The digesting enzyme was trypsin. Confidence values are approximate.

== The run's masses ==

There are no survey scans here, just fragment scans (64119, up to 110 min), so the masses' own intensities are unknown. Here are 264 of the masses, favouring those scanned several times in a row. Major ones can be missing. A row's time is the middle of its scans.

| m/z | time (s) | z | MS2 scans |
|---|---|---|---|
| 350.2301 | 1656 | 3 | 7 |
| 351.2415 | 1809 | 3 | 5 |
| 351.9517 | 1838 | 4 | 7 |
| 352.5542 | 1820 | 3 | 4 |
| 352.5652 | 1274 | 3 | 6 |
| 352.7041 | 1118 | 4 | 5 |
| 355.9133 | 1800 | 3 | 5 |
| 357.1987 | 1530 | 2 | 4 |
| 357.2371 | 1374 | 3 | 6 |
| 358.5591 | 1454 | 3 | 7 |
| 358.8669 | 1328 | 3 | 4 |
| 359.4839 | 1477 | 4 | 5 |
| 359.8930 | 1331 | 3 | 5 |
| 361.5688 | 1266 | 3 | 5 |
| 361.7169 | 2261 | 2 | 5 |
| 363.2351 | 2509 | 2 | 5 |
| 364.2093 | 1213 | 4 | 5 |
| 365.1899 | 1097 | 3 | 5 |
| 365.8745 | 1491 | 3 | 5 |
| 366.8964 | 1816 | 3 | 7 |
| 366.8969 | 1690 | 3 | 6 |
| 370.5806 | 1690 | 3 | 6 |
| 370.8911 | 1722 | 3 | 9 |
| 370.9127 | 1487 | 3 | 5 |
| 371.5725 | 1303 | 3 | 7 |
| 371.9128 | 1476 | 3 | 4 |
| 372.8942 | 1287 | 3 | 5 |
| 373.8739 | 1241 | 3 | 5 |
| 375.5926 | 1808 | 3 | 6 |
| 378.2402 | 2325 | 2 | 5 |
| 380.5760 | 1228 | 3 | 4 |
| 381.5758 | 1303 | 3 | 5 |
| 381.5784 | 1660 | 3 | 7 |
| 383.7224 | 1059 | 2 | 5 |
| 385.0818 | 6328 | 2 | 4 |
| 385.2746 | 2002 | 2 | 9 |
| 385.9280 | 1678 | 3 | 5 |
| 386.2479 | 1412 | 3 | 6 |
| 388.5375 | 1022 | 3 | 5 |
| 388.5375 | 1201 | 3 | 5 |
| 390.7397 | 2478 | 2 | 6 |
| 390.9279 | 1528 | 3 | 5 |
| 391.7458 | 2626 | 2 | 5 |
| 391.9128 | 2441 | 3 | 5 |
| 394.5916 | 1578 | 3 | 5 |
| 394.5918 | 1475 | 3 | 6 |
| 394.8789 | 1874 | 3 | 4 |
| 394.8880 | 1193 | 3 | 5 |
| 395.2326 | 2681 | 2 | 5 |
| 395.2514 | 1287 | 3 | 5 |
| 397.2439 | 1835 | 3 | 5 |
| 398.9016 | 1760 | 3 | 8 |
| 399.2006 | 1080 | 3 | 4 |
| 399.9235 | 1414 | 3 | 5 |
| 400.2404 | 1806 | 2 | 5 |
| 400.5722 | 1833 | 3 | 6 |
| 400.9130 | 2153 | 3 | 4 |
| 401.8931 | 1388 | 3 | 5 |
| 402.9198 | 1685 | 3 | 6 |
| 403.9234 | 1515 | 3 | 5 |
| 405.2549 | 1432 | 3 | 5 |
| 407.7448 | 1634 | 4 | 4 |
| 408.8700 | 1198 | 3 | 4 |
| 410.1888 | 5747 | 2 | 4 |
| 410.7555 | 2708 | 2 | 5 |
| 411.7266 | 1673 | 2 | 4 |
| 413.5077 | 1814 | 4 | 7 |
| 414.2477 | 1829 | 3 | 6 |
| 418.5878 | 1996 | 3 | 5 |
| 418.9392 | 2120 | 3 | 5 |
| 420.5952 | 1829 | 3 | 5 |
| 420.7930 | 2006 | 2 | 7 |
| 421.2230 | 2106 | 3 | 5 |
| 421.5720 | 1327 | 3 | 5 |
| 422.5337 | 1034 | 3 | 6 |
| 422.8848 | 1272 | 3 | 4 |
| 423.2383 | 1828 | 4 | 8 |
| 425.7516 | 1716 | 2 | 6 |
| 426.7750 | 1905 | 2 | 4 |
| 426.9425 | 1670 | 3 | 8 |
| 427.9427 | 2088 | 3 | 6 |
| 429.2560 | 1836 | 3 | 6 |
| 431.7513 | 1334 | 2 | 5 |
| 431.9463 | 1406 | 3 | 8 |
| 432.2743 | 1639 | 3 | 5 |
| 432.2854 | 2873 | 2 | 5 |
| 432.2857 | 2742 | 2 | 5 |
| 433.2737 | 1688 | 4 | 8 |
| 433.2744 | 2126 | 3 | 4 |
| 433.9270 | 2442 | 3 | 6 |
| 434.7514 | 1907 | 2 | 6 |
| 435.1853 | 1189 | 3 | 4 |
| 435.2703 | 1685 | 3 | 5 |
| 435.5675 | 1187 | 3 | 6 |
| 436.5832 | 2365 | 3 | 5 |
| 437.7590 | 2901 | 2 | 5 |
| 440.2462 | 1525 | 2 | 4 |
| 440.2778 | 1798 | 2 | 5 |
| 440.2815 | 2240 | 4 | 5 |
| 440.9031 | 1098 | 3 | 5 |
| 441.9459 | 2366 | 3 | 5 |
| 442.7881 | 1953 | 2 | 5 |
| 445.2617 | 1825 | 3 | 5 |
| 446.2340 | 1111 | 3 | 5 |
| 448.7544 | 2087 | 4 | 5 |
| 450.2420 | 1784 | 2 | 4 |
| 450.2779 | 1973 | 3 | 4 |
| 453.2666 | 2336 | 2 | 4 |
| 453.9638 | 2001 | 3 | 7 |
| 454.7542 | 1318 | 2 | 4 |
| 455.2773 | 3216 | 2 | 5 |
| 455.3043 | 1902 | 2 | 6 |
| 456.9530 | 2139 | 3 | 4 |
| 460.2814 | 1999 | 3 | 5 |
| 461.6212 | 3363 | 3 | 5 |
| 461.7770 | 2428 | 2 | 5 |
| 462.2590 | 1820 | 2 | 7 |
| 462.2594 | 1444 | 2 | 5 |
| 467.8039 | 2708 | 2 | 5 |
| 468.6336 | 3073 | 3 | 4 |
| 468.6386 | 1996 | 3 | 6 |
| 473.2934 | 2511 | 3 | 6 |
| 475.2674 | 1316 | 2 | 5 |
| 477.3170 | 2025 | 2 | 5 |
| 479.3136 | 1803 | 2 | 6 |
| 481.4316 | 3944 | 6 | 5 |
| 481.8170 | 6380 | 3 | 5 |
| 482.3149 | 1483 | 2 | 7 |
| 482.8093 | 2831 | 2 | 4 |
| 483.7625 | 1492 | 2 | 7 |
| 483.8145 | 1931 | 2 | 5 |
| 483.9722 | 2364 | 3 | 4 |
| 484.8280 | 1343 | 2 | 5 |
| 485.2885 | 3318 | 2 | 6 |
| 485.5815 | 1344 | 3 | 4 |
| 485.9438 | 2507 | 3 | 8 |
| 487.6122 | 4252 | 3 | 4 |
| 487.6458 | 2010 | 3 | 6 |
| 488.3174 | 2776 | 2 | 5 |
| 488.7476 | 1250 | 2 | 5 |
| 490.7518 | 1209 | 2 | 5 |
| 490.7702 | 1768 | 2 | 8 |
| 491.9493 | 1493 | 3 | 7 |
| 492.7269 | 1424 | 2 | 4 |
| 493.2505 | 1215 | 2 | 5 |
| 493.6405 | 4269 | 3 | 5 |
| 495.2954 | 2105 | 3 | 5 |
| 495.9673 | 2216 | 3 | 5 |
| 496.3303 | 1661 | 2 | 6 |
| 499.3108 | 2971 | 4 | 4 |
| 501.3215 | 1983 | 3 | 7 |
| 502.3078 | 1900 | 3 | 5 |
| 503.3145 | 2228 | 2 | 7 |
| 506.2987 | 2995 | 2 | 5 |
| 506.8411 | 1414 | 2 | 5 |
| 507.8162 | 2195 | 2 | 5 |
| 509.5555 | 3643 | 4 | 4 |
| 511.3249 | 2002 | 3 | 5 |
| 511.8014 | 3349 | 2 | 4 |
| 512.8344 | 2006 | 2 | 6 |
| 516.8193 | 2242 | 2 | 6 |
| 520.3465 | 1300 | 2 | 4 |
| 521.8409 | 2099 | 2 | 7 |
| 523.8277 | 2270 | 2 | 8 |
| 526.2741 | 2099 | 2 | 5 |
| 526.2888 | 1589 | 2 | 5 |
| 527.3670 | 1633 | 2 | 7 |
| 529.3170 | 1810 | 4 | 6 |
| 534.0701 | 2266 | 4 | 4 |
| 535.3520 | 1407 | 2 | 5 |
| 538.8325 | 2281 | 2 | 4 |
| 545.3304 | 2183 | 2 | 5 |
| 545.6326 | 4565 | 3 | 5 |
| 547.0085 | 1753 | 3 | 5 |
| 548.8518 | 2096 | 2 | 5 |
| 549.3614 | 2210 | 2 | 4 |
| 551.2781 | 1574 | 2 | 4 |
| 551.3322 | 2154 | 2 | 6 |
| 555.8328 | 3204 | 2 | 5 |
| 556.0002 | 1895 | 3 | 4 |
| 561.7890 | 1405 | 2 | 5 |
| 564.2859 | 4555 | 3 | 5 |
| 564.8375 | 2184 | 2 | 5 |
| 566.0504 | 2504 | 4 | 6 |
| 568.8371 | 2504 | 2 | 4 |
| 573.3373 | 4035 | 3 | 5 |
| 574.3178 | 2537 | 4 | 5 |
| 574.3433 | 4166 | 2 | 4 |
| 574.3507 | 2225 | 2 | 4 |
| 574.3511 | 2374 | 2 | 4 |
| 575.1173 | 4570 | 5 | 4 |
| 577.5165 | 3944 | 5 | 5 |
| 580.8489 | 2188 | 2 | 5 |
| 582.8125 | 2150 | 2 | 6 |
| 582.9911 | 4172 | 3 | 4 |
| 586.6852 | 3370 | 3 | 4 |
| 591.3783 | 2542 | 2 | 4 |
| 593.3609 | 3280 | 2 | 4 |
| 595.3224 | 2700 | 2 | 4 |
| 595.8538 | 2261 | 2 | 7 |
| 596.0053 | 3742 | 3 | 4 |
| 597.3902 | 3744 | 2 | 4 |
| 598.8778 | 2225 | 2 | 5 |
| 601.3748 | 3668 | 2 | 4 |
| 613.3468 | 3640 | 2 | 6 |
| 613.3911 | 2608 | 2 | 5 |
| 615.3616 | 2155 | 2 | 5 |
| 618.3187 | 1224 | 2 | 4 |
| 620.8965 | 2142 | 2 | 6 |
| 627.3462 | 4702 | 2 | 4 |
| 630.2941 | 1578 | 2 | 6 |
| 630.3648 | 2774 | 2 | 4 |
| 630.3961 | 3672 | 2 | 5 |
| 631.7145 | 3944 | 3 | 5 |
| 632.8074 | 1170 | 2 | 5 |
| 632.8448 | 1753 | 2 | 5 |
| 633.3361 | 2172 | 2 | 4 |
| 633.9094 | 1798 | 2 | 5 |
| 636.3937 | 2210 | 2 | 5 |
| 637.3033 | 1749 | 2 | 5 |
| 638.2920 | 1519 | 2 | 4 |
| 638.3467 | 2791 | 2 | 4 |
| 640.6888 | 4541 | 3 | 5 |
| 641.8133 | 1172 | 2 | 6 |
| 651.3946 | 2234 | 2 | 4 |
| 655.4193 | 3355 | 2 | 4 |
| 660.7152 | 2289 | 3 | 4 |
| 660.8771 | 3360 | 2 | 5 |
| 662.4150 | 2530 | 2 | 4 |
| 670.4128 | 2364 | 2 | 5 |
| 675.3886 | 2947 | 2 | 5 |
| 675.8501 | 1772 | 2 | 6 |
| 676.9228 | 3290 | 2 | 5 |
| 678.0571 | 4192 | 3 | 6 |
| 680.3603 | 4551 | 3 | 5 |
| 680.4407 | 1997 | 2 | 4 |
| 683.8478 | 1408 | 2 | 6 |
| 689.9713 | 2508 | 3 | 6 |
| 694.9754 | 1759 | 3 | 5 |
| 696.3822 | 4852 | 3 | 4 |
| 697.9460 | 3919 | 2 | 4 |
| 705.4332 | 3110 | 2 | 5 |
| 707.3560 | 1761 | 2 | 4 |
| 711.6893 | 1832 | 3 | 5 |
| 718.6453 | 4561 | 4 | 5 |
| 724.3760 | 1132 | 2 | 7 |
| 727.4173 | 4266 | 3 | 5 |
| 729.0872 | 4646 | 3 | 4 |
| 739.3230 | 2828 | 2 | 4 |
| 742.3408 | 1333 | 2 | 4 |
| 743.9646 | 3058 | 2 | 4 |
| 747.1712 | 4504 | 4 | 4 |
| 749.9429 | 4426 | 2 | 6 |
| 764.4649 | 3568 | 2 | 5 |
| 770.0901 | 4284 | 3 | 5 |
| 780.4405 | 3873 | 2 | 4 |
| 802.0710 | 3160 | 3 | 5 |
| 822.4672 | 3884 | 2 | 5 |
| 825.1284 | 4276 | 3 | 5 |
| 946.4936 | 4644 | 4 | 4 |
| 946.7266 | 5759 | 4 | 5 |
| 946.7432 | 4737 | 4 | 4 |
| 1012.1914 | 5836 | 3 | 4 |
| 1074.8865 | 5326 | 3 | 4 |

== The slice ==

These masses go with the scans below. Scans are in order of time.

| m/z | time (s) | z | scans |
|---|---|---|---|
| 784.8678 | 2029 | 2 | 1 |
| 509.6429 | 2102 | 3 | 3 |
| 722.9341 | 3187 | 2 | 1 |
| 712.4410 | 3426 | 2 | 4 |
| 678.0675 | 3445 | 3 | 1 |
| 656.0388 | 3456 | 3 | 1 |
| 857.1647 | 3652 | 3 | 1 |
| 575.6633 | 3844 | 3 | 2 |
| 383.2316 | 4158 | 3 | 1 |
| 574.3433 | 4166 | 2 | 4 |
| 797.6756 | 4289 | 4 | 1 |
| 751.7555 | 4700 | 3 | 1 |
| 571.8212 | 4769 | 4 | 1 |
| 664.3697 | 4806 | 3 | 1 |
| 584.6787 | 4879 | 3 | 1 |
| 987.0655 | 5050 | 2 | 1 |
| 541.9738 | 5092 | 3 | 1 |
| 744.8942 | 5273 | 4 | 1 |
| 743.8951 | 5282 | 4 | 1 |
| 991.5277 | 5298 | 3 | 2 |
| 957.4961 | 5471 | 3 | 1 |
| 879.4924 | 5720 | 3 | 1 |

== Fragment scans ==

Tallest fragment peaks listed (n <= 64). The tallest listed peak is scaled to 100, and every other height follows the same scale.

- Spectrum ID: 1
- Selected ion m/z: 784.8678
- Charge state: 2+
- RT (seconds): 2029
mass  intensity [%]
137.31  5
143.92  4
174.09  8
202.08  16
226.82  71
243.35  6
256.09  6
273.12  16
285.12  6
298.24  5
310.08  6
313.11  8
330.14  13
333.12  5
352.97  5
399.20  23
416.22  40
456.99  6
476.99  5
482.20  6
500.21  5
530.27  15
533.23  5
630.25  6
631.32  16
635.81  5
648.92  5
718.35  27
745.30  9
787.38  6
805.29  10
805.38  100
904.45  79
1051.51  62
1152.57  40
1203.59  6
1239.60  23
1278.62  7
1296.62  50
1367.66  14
Peptide matches: {"NSAGSTFVSSTNPGSR": 0.99}
Matched peaks: 416.22 (y4) | 530.27 (y5) | 631.32 (y6) | 718.35 (y7) | 805.38 (y8) | 904.45 (y9) | 1051.51 (y10) | 1152.57 (y11) | 1239.60 (y12) | 1296.62 (y13) | 1367.66 (y14) | 202.08 (b2) | 273.12 (b3) | 330.14 (b4) | 399.20 (y4-NH3) | 787.38 (y8-H2O) | 1278.62 (y13-H2O) | 256.09 (b3-NH3) | 313.11 (b4-NH3) | 500.21 (b6-H2O) | 174.09 (a2)

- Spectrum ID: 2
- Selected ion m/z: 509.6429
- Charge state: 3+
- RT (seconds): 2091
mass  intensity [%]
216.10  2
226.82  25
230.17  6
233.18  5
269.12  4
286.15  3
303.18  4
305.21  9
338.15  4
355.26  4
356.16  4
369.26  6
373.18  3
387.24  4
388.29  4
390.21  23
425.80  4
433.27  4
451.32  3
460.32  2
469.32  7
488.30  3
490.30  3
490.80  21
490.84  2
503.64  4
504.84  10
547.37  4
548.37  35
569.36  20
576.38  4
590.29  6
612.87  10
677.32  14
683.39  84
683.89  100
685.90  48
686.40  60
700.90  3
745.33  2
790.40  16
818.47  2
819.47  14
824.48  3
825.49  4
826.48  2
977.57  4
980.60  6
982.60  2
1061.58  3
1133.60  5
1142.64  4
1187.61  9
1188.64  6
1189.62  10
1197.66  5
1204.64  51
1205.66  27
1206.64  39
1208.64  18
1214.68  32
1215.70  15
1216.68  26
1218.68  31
Peptide matches: {"[TMTpro]-K[TMTpro]ISAESQR": 0.90}
Matched peaks: 303.18 (y2) | 390.21 (y3) | 590.29 (y5) | 677.32 (y6) | 790.40 (y7) | 369.26 (b1++) | 425.80 (b2++) | 469.32 (b3++) | 504.84 (b4++) | 569.36 (b5++) | 612.87 (b6++) | 286.15 (y2-NH3) | 373.18 (y3-NH3) | 460.32 (b3-H2O++) | 503.64 (prec-H2O+++) | 305.21 (intact tag)

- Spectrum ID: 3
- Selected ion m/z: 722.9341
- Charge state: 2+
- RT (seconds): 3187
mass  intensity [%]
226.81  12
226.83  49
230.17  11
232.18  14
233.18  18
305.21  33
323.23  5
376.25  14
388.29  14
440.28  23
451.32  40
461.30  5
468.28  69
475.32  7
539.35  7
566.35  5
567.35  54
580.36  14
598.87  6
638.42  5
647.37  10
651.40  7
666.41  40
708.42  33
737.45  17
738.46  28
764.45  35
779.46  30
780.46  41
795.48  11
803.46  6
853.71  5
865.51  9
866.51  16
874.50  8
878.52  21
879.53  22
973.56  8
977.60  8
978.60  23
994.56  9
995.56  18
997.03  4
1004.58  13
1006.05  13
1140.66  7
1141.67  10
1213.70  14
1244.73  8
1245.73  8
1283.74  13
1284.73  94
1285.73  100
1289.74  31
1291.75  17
Peptide matches: {"[TMTpro]-YVVAGAEK[TMTpro]": 0.99}
Matched peaks: 451.32 (y1) | 580.36 (y2) | 651.40 (y3) | 708.42 (y4) | 779.46 (y5) | 878.52 (y6) | 977.60 (y7) | 468.28 (b1) | 567.35 (b2) | 666.41 (b3) | 737.45 (b4) | 865.51 (b6) | 994.56 (b7) | 440.28 (a1) | 539.35 (a2) | 638.42 (a3) | 305.21 (intact tag) | 879.53 (y6 13C)
Likely co-fragmented peptide: [TMTpro]-AVGDGVAVK[TMTpro]PTDK[TMTpro] (3+, m/z 723.77): 475.32 (b2) | 566.35 (y2) | 647.37 (b4) | 764.45 (y4) | 803.46 (b6) | 874.50 (b7) | 973.56 (b8)

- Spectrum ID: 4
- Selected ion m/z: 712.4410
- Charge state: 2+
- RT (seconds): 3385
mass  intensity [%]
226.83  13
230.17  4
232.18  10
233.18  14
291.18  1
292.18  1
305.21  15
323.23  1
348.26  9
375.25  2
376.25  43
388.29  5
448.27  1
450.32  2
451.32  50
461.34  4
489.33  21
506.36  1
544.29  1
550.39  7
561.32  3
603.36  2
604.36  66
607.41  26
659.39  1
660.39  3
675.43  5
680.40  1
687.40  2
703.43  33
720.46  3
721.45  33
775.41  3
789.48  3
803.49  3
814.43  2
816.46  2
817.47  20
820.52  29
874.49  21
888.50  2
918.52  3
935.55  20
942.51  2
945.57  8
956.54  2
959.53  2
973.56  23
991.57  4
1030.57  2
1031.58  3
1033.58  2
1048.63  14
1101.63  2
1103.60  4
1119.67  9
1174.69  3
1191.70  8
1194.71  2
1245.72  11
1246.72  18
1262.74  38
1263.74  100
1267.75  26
Peptide matches: {"[TMTpro]-AIDVNGVK[TMTpro]": 0.99}
Matched peaks: 451.32 (y1) | 550.39 (y2) | 607.41 (y3) | 721.45 (y4) | 820.52 (y5) | 935.55 (y6) | 1048.63 (y7) | 376.25 (b1) | 489.33 (b2) | 604.36 (b3) | 703.43 (b4) | 817.47 (b5) | 874.49 (b6) | 973.56 (b7) | 803.49 (y5-NH3) | 918.52 (y6-NH3) | 956.54 (b7-NH3) | 348.26 (a1) | 461.34 (a2) | 675.43 (a4) | 789.48 (a5) | 945.57 (a7) | 305.21 (intact tag)

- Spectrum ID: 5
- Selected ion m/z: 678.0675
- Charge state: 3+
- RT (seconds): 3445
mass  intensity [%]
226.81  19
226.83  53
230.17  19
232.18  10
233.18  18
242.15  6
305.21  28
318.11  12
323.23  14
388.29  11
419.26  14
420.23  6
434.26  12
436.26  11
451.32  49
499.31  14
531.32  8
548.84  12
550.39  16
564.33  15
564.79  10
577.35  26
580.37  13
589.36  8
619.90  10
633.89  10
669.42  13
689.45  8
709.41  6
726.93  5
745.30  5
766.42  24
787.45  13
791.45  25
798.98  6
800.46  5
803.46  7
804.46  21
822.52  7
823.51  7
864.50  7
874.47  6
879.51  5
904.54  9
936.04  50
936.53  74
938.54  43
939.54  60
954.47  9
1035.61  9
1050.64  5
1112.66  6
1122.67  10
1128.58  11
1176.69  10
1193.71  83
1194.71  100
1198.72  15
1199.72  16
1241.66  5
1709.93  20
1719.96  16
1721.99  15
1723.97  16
Peptide matches: {"[TMTpro]-MK[TMTpro]EVGLGEEK[TMTpro]": 0.99}
Matched peaks: 451.32 (y1) | 580.37 (y2) | 709.41 (y3) | 766.42 (y4) | 879.51 (y5) | 936.53 (y6) | 1035.61 (y7) | 798.98 (y9++) | 436.26 (b1) | 499.31 (b3++) | 548.84 (b4++) | 577.35 (b5++) | 633.89 (b6++) | 726.93 (b8++) | 791.45 (b9++) | 305.21 (intact tag)

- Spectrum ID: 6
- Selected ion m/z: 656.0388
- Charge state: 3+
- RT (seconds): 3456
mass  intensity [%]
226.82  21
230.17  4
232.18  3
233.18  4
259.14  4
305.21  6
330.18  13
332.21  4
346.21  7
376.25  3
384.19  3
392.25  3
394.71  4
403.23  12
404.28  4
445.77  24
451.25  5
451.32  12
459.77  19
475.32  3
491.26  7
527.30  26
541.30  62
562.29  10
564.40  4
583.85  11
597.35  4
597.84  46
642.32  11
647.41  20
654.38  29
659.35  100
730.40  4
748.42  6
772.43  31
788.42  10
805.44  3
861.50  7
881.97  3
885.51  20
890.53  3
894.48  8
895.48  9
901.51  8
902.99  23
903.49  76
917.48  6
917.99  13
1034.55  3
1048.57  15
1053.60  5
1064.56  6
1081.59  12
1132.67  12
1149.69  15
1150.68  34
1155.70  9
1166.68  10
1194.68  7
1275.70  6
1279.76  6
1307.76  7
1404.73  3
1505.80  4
Peptide matches: {"[TMTpro]-RTENLYILPASQTR": 0.99}
Matched peaks: 491.26 (y4) | 562.29 (y5) | 659.35 (y6) | 330.18 (y6++) | 772.43 (y7) | 885.51 (y8) | 1048.57 (y9) | 1275.70 (y11) | 1404.73 (y12) | 1505.80 (y13) | 346.21 (b3++) | 805.44 (b4) | 403.23 (b4++) | 459.77 (b5++) | 1081.59 (b6) | 541.30 (b6++) | 1194.68 (b7) | 597.84 (b7++) | 1307.76 (b8) | 654.38 (b8++) | 259.14 (y2-NH3) | 642.32 (y6-NH3) | 788.42 (b4-NH3) | 394.71 (b4-NH3++) | 901.51 (b5-NH3) | 451.25 (b5-NH3++) | 1064.56 (b6-NH3) | 1053.60 (a6) | 1166.68 (a7) | 1279.76 (a8) | 384.19 (PASQ internal) | 305.21 (intact tag)

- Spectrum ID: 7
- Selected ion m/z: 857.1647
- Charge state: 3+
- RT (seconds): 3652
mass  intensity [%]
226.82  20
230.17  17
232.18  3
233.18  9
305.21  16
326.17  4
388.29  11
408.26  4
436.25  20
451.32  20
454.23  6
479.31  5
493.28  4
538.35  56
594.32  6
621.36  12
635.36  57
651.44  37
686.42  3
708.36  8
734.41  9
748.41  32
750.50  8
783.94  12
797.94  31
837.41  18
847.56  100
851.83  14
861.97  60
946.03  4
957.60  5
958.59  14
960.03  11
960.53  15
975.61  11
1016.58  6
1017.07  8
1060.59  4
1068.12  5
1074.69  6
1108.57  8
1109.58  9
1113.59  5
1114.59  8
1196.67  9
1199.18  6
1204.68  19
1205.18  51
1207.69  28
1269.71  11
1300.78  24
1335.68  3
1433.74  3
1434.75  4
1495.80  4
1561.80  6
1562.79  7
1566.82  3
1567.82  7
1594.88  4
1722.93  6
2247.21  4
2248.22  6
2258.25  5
Peptide matches: {"[TMTpro]-MGTNEK[TMTpro]PEVQPVISK[TMTpro]": 0.99}
Matched peaks: 451.32 (y1) | 538.35 (y2) | 651.44 (y3) | 750.50 (y4) | 847.56 (y5) | 975.61 (y6) | 1074.69 (y7) | 1300.78 (y9) | 436.25 (b1) | 493.28 (b2) | 594.32 (b3) | 708.36 (b4) | 837.41 (b5) | 1269.71 (b6) | 635.36 (b6++) | 1495.80 (b8) | 748.41 (b8++) | 1594.88 (b9) | 797.94 (b9++) | 1722.93 (b10) | 861.97 (b10++) | 960.03 (b12++) | 1016.58 (b13++) | 957.60 (y6-H2O) | 958.59 (y6-NH3) | 479.31 (y6-H2O++) | 408.26 (a1) | 326.17 (PEV internal) | 454.23 (PEVQ internal) | 305.21 (intact tag) | 960.53 (b12++ 13C) | 1017.07 (b13++ 13C)

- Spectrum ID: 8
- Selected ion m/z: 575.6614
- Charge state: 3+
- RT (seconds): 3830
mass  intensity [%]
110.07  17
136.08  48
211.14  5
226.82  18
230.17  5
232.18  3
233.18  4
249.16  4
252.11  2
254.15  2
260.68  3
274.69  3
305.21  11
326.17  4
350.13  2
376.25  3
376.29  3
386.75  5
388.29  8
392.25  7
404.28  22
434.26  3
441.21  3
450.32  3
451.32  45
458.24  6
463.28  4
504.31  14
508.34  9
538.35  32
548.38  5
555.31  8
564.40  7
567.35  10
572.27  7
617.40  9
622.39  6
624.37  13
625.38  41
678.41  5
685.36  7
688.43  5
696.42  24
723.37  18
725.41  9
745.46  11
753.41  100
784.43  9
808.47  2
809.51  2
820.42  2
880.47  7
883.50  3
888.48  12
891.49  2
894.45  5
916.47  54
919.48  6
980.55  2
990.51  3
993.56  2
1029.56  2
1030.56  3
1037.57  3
Peptide matches: {"[TMTpro]-VYGEYLASSK[TMTpro]": 0.99}
Matched peaks: 451.32 (y1) | 538.35 (y2) | 625.38 (y3) | 696.42 (y4) | 809.51 (y5) | 404.28 (b1) | 567.35 (b2) | 624.37 (b3) | 753.41 (b4) | 916.47 (b5) | 1029.56 (b6) | 260.68 (y2-H2O++) | 678.41 (y4-H2O) | 376.29 (a1) | 725.41 (a4) | 888.48 (a5) | 350.13 (YGE internal) | 136.08 (immonium Y) | 305.21 (intact tag) | 1030.56 (b6 13C)
Likely co-fragmented peptide: [TMTpro]-AQLAGPVVLNPGER (3+, m/z 575.67): 458.24 (y4) | 504.31 (b2) | 572.27 (y5) | 617.40 (b3) | 685.36 (y6) | 688.43 (b4) | 745.46 (b5) | 784.43 (y7) | 883.50 (y8) | 980.55 (y9) | 1037.57 (y10)

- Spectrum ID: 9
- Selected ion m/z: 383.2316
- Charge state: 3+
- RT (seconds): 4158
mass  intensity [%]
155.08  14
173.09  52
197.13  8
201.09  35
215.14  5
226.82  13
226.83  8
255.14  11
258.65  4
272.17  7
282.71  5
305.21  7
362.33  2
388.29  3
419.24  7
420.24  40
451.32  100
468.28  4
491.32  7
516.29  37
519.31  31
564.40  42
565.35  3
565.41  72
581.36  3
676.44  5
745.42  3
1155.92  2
Peptide matches: {"[TMTpro]-DVIPFPR": 0.99}
Matched peaks: 272.17 (y2) | 419.24 (y3) | 516.29 (y4) | 258.65 (y4++) | 420.24 (b1) | 519.31 (b2) | 255.14 (y2-NH3) | 491.32 (a2) | 305.21 (intact tag)

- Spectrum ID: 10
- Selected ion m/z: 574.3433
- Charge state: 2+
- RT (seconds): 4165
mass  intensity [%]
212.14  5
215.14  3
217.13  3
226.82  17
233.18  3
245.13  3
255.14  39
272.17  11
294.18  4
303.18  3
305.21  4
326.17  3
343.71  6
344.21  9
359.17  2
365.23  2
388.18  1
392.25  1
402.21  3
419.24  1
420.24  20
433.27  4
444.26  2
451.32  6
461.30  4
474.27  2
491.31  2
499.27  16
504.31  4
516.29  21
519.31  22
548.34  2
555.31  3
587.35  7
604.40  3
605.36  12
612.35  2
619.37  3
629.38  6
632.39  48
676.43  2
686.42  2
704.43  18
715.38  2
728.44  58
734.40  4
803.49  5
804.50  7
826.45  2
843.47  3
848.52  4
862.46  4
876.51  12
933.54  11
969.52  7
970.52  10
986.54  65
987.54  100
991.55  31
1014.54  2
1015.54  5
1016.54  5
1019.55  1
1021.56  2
The same neutral mass as scan 9, at another charge and at about the same time. Recurring here: scan 9's b1, b2, y2, y3 and y4.
Peptide matches: {"[TMTpro]-DVIPFPR": 0.98}
Matched peaks: 272.17 (y2) | 419.24 (y3) | 516.29 (y4) | 629.38 (y5) | 728.44 (y6) | 420.24 (b1) | 519.31 (b2) | 632.39 (b3) | 876.51 (b5) | 255.14 (y2-NH3) | 402.21 (y3-NH3) | 499.27 (y4-NH3) | 612.35 (y5-NH3) | 392.25 (a1) | 491.31 (a2) | 604.40 (a3) | 848.52 (a5) | 305.21 (intact tag)

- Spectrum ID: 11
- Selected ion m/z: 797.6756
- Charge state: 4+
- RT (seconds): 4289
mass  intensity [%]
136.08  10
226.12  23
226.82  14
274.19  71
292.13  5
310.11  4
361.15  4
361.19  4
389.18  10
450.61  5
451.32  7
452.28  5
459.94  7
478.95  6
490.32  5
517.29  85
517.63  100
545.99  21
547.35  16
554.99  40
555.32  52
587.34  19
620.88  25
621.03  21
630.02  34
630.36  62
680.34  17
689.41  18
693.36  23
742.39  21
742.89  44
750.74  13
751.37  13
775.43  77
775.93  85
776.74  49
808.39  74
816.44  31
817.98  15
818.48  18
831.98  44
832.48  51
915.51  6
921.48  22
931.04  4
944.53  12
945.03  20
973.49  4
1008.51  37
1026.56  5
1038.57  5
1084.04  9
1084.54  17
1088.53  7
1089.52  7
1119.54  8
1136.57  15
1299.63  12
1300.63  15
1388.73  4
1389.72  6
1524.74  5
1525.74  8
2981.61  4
Peptide matches: {"[TMTpro]-K[TMTpro]LENFHGDLPQYQSLGASGFDVR as its M+1 isotope": 0.99}
Matched peaks: 274.19 (y2) | 680.34 (y6) | 751.37 (y7) | 808.39 (y8) | 921.48 (y9) | 1008.51 (y10) | 1136.57 (y11) | 1299.63 (y12) | 1524.74 (y14) | 490.32 (b3++) | 547.35 (b4++) | 620.88 (b5++) | 689.41 (b6++) | 459.94 (b6+++) | 478.95 (b7+++) | 775.43 (b8++) | 517.29 (b8+++) | 831.98 (b9++) | 554.99 (b9+++) | 587.34 (b10+++) | 944.53 (b11++) | 630.02 (b11+++) | 1119.54 (y11-NH3) | 226.12 (PQ internal) | 292.13 (QY internal) | 310.11 (HGD internal) | 389.18 (PQY internal) | 136.08 (immonium Y) | 517.63 (b8+++ 13C) | 555.32 (b9+++ 13C) | 630.36 (b11+++ 13C) | 775.93 (b8++ 13C) | 832.48 (b9++ 13C) | 945.03 (b11++ 13C) | 1300.63 (y12 13C) | 1525.74 (y14 13C)

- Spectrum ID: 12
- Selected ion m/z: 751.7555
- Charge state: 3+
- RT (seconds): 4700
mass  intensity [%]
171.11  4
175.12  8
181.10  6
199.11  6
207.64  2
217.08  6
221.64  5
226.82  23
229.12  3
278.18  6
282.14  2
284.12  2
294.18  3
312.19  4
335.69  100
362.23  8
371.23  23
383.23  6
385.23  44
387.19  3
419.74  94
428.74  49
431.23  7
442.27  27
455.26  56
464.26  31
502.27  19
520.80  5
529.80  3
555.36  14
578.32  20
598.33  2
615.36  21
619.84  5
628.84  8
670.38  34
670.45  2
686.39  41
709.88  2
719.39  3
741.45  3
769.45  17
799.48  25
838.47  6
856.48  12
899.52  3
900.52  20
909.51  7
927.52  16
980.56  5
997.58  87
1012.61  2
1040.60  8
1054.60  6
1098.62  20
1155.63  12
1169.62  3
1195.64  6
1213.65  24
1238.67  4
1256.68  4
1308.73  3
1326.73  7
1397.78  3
Peptide matches: {"[TMTpro]-HLDVSALDTPTLALANAAR": 0.99}
Matched peaks: 175.12 (y1) | 431.23 (y4) | 502.27 (y5) | 615.36 (y6) | 686.39 (y7) | 799.48 (y8) | 900.52 (y9) | 997.58 (y10) | 1098.62 (y11) | 1213.65 (y12) | 1326.73 (y13) | 1397.78 (y14) | 442.27 (b1) | 221.64 (b1++) | 555.36 (b2) | 278.18 (b2++) | 670.38 (b3) | 335.69 (b3++) | 769.45 (b4) | 385.23 (b4++) | 856.48 (b5) | 428.74 (b5++) | 927.52 (b6) | 464.26 (b6++) | 1040.60 (b7) | 520.80 (b7++) | 1155.63 (b8) | 578.32 (b8++) | 1256.68 (b9) | 628.84 (b9++) | 598.33 (y6-NH3) | 980.56 (y10-NH3) | 1195.64 (y12-H2O) | 1308.73 (y13-H2O) | 838.47 (b5-H2O) | 419.74 (b5-H2O++) | 909.51 (b6-H2O) | 455.26 (b6-H2O++) | 1238.67 (b9-H2O) | 619.84 (b9-H2O++) | 741.45 (a4) | 899.52 (a6) | 1012.61 (a7) | 171.11 (TP-CO internal) | 181.10 (TP-H2O internal) | 199.11 (TP internal) | 217.08 (DT internal) | 229.12 (LD internal) | 294.18 (PTL-H2O internal) | 312.19 (PTL internal) | 383.23 (PTLA internal) | 387.19 (SALD internal)

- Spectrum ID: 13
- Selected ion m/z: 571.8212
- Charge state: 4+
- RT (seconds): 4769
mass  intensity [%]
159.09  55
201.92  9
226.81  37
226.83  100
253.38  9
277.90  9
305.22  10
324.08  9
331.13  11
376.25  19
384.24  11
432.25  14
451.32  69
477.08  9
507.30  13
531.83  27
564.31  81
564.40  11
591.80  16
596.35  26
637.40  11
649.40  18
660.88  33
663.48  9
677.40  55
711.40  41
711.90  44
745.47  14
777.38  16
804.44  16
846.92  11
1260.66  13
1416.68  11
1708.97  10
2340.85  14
Peptide matches: {"[TMTpro]-AMGIWTEEVRNEIK[TMTpro]": 0.99}
Matched peaks: 451.32 (y1) | 564.40 (y2) | 531.83 (y6++) | 596.35 (y7++) | 660.88 (y8++) | 711.40 (y9++) | 804.44 (y10++) | 376.25 (b1) | 507.30 (b2) | 564.31 (b3) | 677.40 (b4) | 649.40 (a4) | 159.09 (immonium W) | 305.22 (intact tag) | 711.90 (y9++ 13C)

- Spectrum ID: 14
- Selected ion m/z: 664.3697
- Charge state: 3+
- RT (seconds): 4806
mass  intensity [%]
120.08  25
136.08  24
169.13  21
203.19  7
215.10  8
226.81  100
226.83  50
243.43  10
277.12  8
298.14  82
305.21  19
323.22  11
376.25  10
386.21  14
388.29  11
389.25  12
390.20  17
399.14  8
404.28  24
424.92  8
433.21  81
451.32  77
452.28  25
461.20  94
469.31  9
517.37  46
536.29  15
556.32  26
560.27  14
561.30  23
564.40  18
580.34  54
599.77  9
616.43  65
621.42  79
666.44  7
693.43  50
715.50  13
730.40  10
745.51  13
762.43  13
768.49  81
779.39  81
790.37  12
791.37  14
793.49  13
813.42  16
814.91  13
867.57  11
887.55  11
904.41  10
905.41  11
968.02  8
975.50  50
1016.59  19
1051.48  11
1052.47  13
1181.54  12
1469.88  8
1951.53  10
Peptide matches: {"[TMTpro]-VLVVDGEPVPYC[Carbamidomethyl]LAR": 0.99}
Matched peaks: 779.39 (y6) | 390.20 (y6++) | 975.50 (y8) | 404.28 (b1) | 517.37 (b2) | 616.43 (b3) | 715.50 (b4) | 887.55 (b6) | 1016.59 (b7) | 136.08 (immonium Y) | 305.21 (intact tag)

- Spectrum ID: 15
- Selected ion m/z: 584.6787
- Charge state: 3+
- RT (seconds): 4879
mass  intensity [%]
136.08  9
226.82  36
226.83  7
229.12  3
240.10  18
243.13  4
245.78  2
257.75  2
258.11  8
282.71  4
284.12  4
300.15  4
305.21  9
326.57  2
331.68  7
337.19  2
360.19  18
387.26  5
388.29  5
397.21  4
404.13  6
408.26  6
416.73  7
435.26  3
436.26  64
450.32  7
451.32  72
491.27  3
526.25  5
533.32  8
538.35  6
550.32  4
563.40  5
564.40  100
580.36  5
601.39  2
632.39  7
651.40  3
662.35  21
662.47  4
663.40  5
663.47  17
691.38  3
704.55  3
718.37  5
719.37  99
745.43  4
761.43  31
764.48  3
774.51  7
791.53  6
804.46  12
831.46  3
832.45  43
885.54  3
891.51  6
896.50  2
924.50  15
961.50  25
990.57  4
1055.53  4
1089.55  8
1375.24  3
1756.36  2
Peptide matches: {"[TMTpro]-MPEGLEQVLK[TMTpro]": 0.99}
Matched peaks: 451.32 (y1) | 564.40 (y2) | 282.71 (y2++) | 663.47 (y3) | 791.53 (y4) | 436.26 (b1) | 662.35 (b3) | 719.37 (b4) | 832.45 (b5) | 961.50 (b6) | 1089.55 (b7) | 774.51 (y4-NH3) | 408.26 (a1) | 691.38 (a4) | 804.46 (a5) | 240.10 (EQ-H2O internal) | 243.13 (LE internal) | 258.11 (EQ internal) | 284.12 (PEG internal) | 300.15 (EGL internal) | 397.21 (PEGL internal) | 526.25 (PEGLE internal) | 305.21 (intact tag)

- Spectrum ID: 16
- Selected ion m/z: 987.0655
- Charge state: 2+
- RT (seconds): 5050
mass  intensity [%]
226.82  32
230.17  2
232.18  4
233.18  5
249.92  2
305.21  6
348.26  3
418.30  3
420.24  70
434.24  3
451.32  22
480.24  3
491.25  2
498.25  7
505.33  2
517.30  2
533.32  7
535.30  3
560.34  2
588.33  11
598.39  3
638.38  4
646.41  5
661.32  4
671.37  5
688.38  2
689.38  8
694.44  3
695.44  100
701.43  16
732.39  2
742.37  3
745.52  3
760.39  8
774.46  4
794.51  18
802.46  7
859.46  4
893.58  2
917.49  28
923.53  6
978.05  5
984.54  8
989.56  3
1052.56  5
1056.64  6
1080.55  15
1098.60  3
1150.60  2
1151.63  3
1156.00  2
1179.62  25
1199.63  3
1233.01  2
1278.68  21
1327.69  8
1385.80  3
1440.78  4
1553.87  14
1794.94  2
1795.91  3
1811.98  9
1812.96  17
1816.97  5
Peptide matches: {"[TMTpro]-DPATLDYVVPFK[TMTpro]": 0.99}
Matched peaks: 451.32 (y1) | 598.39 (y2) | 695.44 (y3) | 794.51 (y4) | 893.58 (y5) | 1056.64 (y6) | 1385.80 (y9) | 1553.87 (y11) | 420.24 (b1) | 588.33 (b3) | 689.38 (b4) | 802.46 (b5) | 917.49 (b6) | 1080.55 (b7) | 1179.62 (b8) | 1278.68 (b9) | 671.37 (b4-H2O) | 560.34 (a3) | 774.46 (a5) | 1052.56 (a7) | 491.25 (LDYV internal) | 498.25 (PATLD internal) | 661.32 (PATLDY internal) | 305.21 (intact tag)

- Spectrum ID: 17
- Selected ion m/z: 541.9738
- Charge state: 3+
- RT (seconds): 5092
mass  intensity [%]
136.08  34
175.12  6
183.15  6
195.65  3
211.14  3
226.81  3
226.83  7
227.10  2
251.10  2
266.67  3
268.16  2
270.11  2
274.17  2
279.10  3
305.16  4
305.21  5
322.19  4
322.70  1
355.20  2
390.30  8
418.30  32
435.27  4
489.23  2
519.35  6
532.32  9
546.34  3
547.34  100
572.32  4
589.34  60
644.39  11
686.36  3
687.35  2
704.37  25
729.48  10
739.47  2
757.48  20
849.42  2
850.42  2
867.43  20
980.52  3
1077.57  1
Peptide matches: {"[TMTpro]-IEPLYDGPLFR": 0.99}
Matched peaks: 175.12 (y1) | 322.19 (y2) | 435.27 (y3) | 532.32 (y4) | 266.67 (y4++) | 589.34 (y5) | 704.37 (y6) | 867.43 (y7) | 980.52 (y8) | 1077.57 (y9) | 418.30 (b1) | 547.34 (b2) | 644.39 (b3) | 757.48 (b4) | 305.16 (y2-NH3) | 572.32 (y5-NH3) | 686.36 (y6-H2O) | 849.42 (y7-H2O) | 739.47 (b4-H2O) | 390.30 (a1) | 519.35 (a2) | 729.48 (a4) | 183.15 (PL-CO internal) | 211.14 (PL internal) | 227.10 (EP internal) | 251.10 (YD-CO internal) | 268.16 (GPL internal) | 270.11 (DGP internal) | 279.10 (YD internal) | 489.23 (PLYD internal) | 136.08 (immonium Y) | 305.21 (intact tag)

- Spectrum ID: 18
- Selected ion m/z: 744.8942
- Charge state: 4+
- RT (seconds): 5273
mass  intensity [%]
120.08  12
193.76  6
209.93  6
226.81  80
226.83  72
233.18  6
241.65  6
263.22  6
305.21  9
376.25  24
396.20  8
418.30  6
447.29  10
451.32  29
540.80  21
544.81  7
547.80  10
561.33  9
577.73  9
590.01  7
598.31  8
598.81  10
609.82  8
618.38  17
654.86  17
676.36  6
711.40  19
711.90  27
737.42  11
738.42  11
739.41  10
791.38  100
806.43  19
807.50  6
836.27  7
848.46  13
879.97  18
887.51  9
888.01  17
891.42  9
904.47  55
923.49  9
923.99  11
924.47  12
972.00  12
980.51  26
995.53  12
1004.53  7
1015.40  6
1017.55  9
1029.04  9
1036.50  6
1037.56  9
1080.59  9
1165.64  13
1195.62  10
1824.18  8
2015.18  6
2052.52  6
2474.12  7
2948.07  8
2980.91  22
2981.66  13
Peptide matches: {"[TMTpro]-AANDDLLNSFW[Trp->Kynurenin]LLDSEK[TMTpro]GEAR": 0.90}
Matched peaks: 1080.59 (y7) | 540.80 (y7++) | 1195.62 (y8) | 598.31 (y8++) | 654.86 (y9++) | 711.40 (y10++) | 806.43 (y11++) | 879.97 (y12++) | 923.49 (y13++) | 980.51 (y14++) | 376.25 (b1) | 447.29 (b2) | 561.33 (b3) | 676.36 (b4) | 791.38 (b5) | 904.47 (b6) | 1017.55 (b7) | 972.00 (y14-NH3++) | 120.08 (immonium F) | 305.21 (intact tag) | 598.81 (y8++ 13C) | 711.90 (y10++ 13C) | 923.99 (y13++ 13C)

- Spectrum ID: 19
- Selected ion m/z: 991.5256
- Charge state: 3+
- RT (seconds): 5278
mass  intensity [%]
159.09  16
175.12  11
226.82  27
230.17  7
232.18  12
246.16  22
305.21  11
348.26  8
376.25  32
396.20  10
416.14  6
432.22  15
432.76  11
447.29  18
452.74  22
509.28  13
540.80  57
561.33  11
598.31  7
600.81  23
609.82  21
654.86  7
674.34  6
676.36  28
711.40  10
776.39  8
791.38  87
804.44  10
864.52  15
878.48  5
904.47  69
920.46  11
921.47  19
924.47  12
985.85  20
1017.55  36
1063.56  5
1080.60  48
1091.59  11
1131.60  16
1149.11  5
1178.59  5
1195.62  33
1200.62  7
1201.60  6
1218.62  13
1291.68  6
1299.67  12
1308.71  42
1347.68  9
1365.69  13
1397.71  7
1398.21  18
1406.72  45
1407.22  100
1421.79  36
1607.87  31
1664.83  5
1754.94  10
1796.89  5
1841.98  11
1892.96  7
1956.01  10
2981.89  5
Compared with scan 18, the neutral mass is about 3.99 Da lighter. Shared peaks include that scan's b6, b7, y7, y7++, y8, y8++, y9++ and y10++. Moved by the same mass, divided by the ion's charge: scan 18's y11++ to 804.44.
Peptide matches: {"[TMTpro]-AANDDLLNSFWLLDSEK[TMTpro]GEAR": 0.99}
Matched peaks: 175.12 (y1) | 246.16 (y2) | 432.22 (y4) | 864.52 (y5) | 432.76 (y5++) | 1080.60 (y7) | 540.80 (y7++) | 1195.62 (y8) | 598.31 (y8++) | 1308.71 (y9) | 654.86 (y9++) | 1421.79 (y10) | 711.40 (y10++) | 1607.87 (y11) | 804.44 (y11++) | 1754.94 (y12) | 1841.98 (y13) | 1956.01 (y14) | 1091.59 (y16++) | 1149.11 (y17++) | 376.25 (b1) | 447.29 (b2) | 561.33 (b3) | 676.36 (b4) | 791.38 (b5) | 904.47 (b6) | 1017.55 (b7) | 1131.60 (b8) | 1218.62 (b9) | 1365.69 (b10) | 1892.96 (b14) | 1063.56 (y7-NH3) | 1178.59 (y8-NH3) | 1291.68 (y9-NH3) | 1200.62 (b9-H2O) | 1201.60 (b9-NH3) | 1347.68 (b10-H2O) | 348.26 (a1) | 985.85 (prec-NH3+++) | 416.14 (ANDD internal) | 159.09 (immonium W) | 305.21 (intact tag)

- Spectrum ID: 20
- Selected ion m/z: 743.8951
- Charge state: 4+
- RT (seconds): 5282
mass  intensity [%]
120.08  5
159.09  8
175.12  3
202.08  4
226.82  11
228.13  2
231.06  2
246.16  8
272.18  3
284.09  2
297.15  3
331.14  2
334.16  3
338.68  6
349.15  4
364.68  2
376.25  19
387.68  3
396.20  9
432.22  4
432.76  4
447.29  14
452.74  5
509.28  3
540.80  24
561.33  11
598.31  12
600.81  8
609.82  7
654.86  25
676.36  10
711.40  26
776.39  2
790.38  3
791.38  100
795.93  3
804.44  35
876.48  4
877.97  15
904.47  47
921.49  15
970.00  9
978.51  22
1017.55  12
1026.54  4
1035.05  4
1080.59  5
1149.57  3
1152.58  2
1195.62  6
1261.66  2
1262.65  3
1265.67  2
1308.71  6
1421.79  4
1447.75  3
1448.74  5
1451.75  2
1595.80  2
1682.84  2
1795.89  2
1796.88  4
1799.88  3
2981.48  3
Same neutral mass as scan 19, in a different charge state and at about the same time. Shared peaks include scan 19's y7++, y8, y8++, y9, y9++, y10, y10++ and y11++.
Peptide matches: {"[TMTpro]-AANDDLLNSFWLLDSEK[TMTpro]GEAR": 0.99}
Matched peaks: 175.12 (y1) | 246.16 (y2) | 432.22 (y4) | 432.76 (y5++) | 1080.59 (y7) | 540.80 (y7++) | 1195.62 (y8) | 598.31 (y8++) | 1308.71 (y9) | 654.86 (y9++) | 1421.79 (y10) | 711.40 (y10++) | 804.44 (y11++) | 877.97 (y12++) | 921.49 (y13++) | 978.51 (y14++) | 1035.05 (y15++) | 376.25 (b1) | 447.29 (b2) | 561.33 (b3) | 676.36 (b4) | 791.38 (b5) | 904.47 (b6) | 1017.55 (b7) | 795.93 (y11-NH3++) | 970.00 (y14-NH3++) | 1026.54 (y15-NH3++) | 876.48 (a6) | 202.08 (NS internal) | 228.13 (LN internal) | 231.06 (DD internal) | 331.14 (NSF-H2O internal) | 334.16 (FW internal) | 349.15 (NSF internal) | 120.08 (immonium F) | 159.09 (immonium W)

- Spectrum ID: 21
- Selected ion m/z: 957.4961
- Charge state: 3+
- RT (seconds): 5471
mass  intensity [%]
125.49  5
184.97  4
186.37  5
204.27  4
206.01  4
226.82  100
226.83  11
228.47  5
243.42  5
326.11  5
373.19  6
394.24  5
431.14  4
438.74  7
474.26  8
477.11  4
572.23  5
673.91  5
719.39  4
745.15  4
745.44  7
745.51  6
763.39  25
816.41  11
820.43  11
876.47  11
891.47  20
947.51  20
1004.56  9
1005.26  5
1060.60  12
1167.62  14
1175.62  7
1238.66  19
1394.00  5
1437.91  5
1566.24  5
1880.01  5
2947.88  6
Peptide matches: {"[TMTpro]-NESQLALDGGDNLAYIATSMVNLR as its M+1 isotope": 0.90}
Matched peaks: 719.39 (y6) | 820.43 (y7) | 891.47 (y8) | 1004.56 (y9) | 1167.62 (y10) | 1238.66 (y11) | 763.39 (b4) | 876.47 (b5) | 947.51 (b6) | 1060.60 (b7) | 1175.62 (b8)

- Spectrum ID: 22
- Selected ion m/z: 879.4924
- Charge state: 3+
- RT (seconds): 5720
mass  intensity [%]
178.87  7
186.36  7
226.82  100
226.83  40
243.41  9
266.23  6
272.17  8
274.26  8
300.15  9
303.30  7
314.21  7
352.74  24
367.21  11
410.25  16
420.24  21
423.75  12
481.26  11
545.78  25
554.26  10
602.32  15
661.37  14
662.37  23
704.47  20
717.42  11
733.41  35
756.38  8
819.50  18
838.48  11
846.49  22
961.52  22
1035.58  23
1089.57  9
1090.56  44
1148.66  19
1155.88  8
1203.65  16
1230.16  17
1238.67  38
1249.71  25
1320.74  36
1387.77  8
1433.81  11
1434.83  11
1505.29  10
Peptide matches: {"[TMTpro]-DIEALDELLATLTDDK[TMTpro]PR": 0.99}
Matched peaks: 272.17 (y2) | 704.47 (y3) | 352.74 (y3++) | 819.50 (y4) | 410.25 (y4++) | 1035.58 (y6) | 1148.66 (y7) | 1249.71 (y8) | 1320.74 (y9) | 717.42 (y10++) | 838.48 (y12++) | 420.24 (b1) | 662.37 (b3) | 733.41 (b4) | 846.49 (b5) | 961.52 (b6) | 1090.56 (b7) | 1203.65 (b8) | 1387.77 (b10) | 300.15 (ALD internal)

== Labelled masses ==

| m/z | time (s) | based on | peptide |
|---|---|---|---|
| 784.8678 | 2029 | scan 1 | NSAGSTFVSSTNPGSR |
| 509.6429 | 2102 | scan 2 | [TMTpro]-K[TMTpro]ISAESQR |
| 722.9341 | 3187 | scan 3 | [TMTpro]-YVVAGAEK[TMTpro] |
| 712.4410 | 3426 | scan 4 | [TMTpro]-AIDVNGVK[TMTpro] |
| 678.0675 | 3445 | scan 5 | [TMTpro]-MK[TMTpro]EVGLGEEK[TMTpro] |
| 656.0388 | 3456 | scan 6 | [TMTpro]-RTENLYILPASQTR |
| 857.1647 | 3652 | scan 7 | [TMTpro]-MGTNEK[TMTpro]PEVQPVISK[TMTpro] |
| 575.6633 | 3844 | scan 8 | [TMTpro]-VYGEYLASSK[TMTpro] |
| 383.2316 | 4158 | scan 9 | [TMTpro]-DVIPFPR |
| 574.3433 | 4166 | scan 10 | [TMTpro]-DVIPFPR |
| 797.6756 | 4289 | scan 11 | [TMTpro]-K[TMTpro]LENFHGDLPQYQSLGASGFDVR as its M+1 isotope |
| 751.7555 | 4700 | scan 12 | [TMTpro]-HLDVSALDTPTLALANAAR |
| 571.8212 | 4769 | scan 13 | [TMTpro]-AMGIWTEEVRNEIK[TMTpro] |
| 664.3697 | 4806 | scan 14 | [TMTpro]-VLVVDGEPVPYC[Carbamidomethyl]LAR |
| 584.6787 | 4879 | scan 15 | [TMTpro]-MPEGLEQVLK[TMTpro] |
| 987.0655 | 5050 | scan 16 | [TMTpro]-DPATLDYVVPFK[TMTpro] |
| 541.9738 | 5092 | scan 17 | [TMTpro]-IEPLYDGPLFR |
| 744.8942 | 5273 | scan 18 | [TMTpro]-AANDDLLNSFW[Trp->Kynurenin]LLDSEK[TMTpro]GEAR |
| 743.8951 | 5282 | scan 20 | [TMTpro]-AANDDLLNSFWLLDSEK[TMTpro]GEAR |
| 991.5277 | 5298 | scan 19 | [TMTpro]-AANDDLLNSFWLLDSEK[TMTpro]GEAR |
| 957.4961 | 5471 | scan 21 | [TMTpro]-NESQLALDGGDNLAYIATSMVNLR as its M+1 isotope |
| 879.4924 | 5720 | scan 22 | [TMTpro]-DIEALDELLATLTDDK[TMTpro]PR |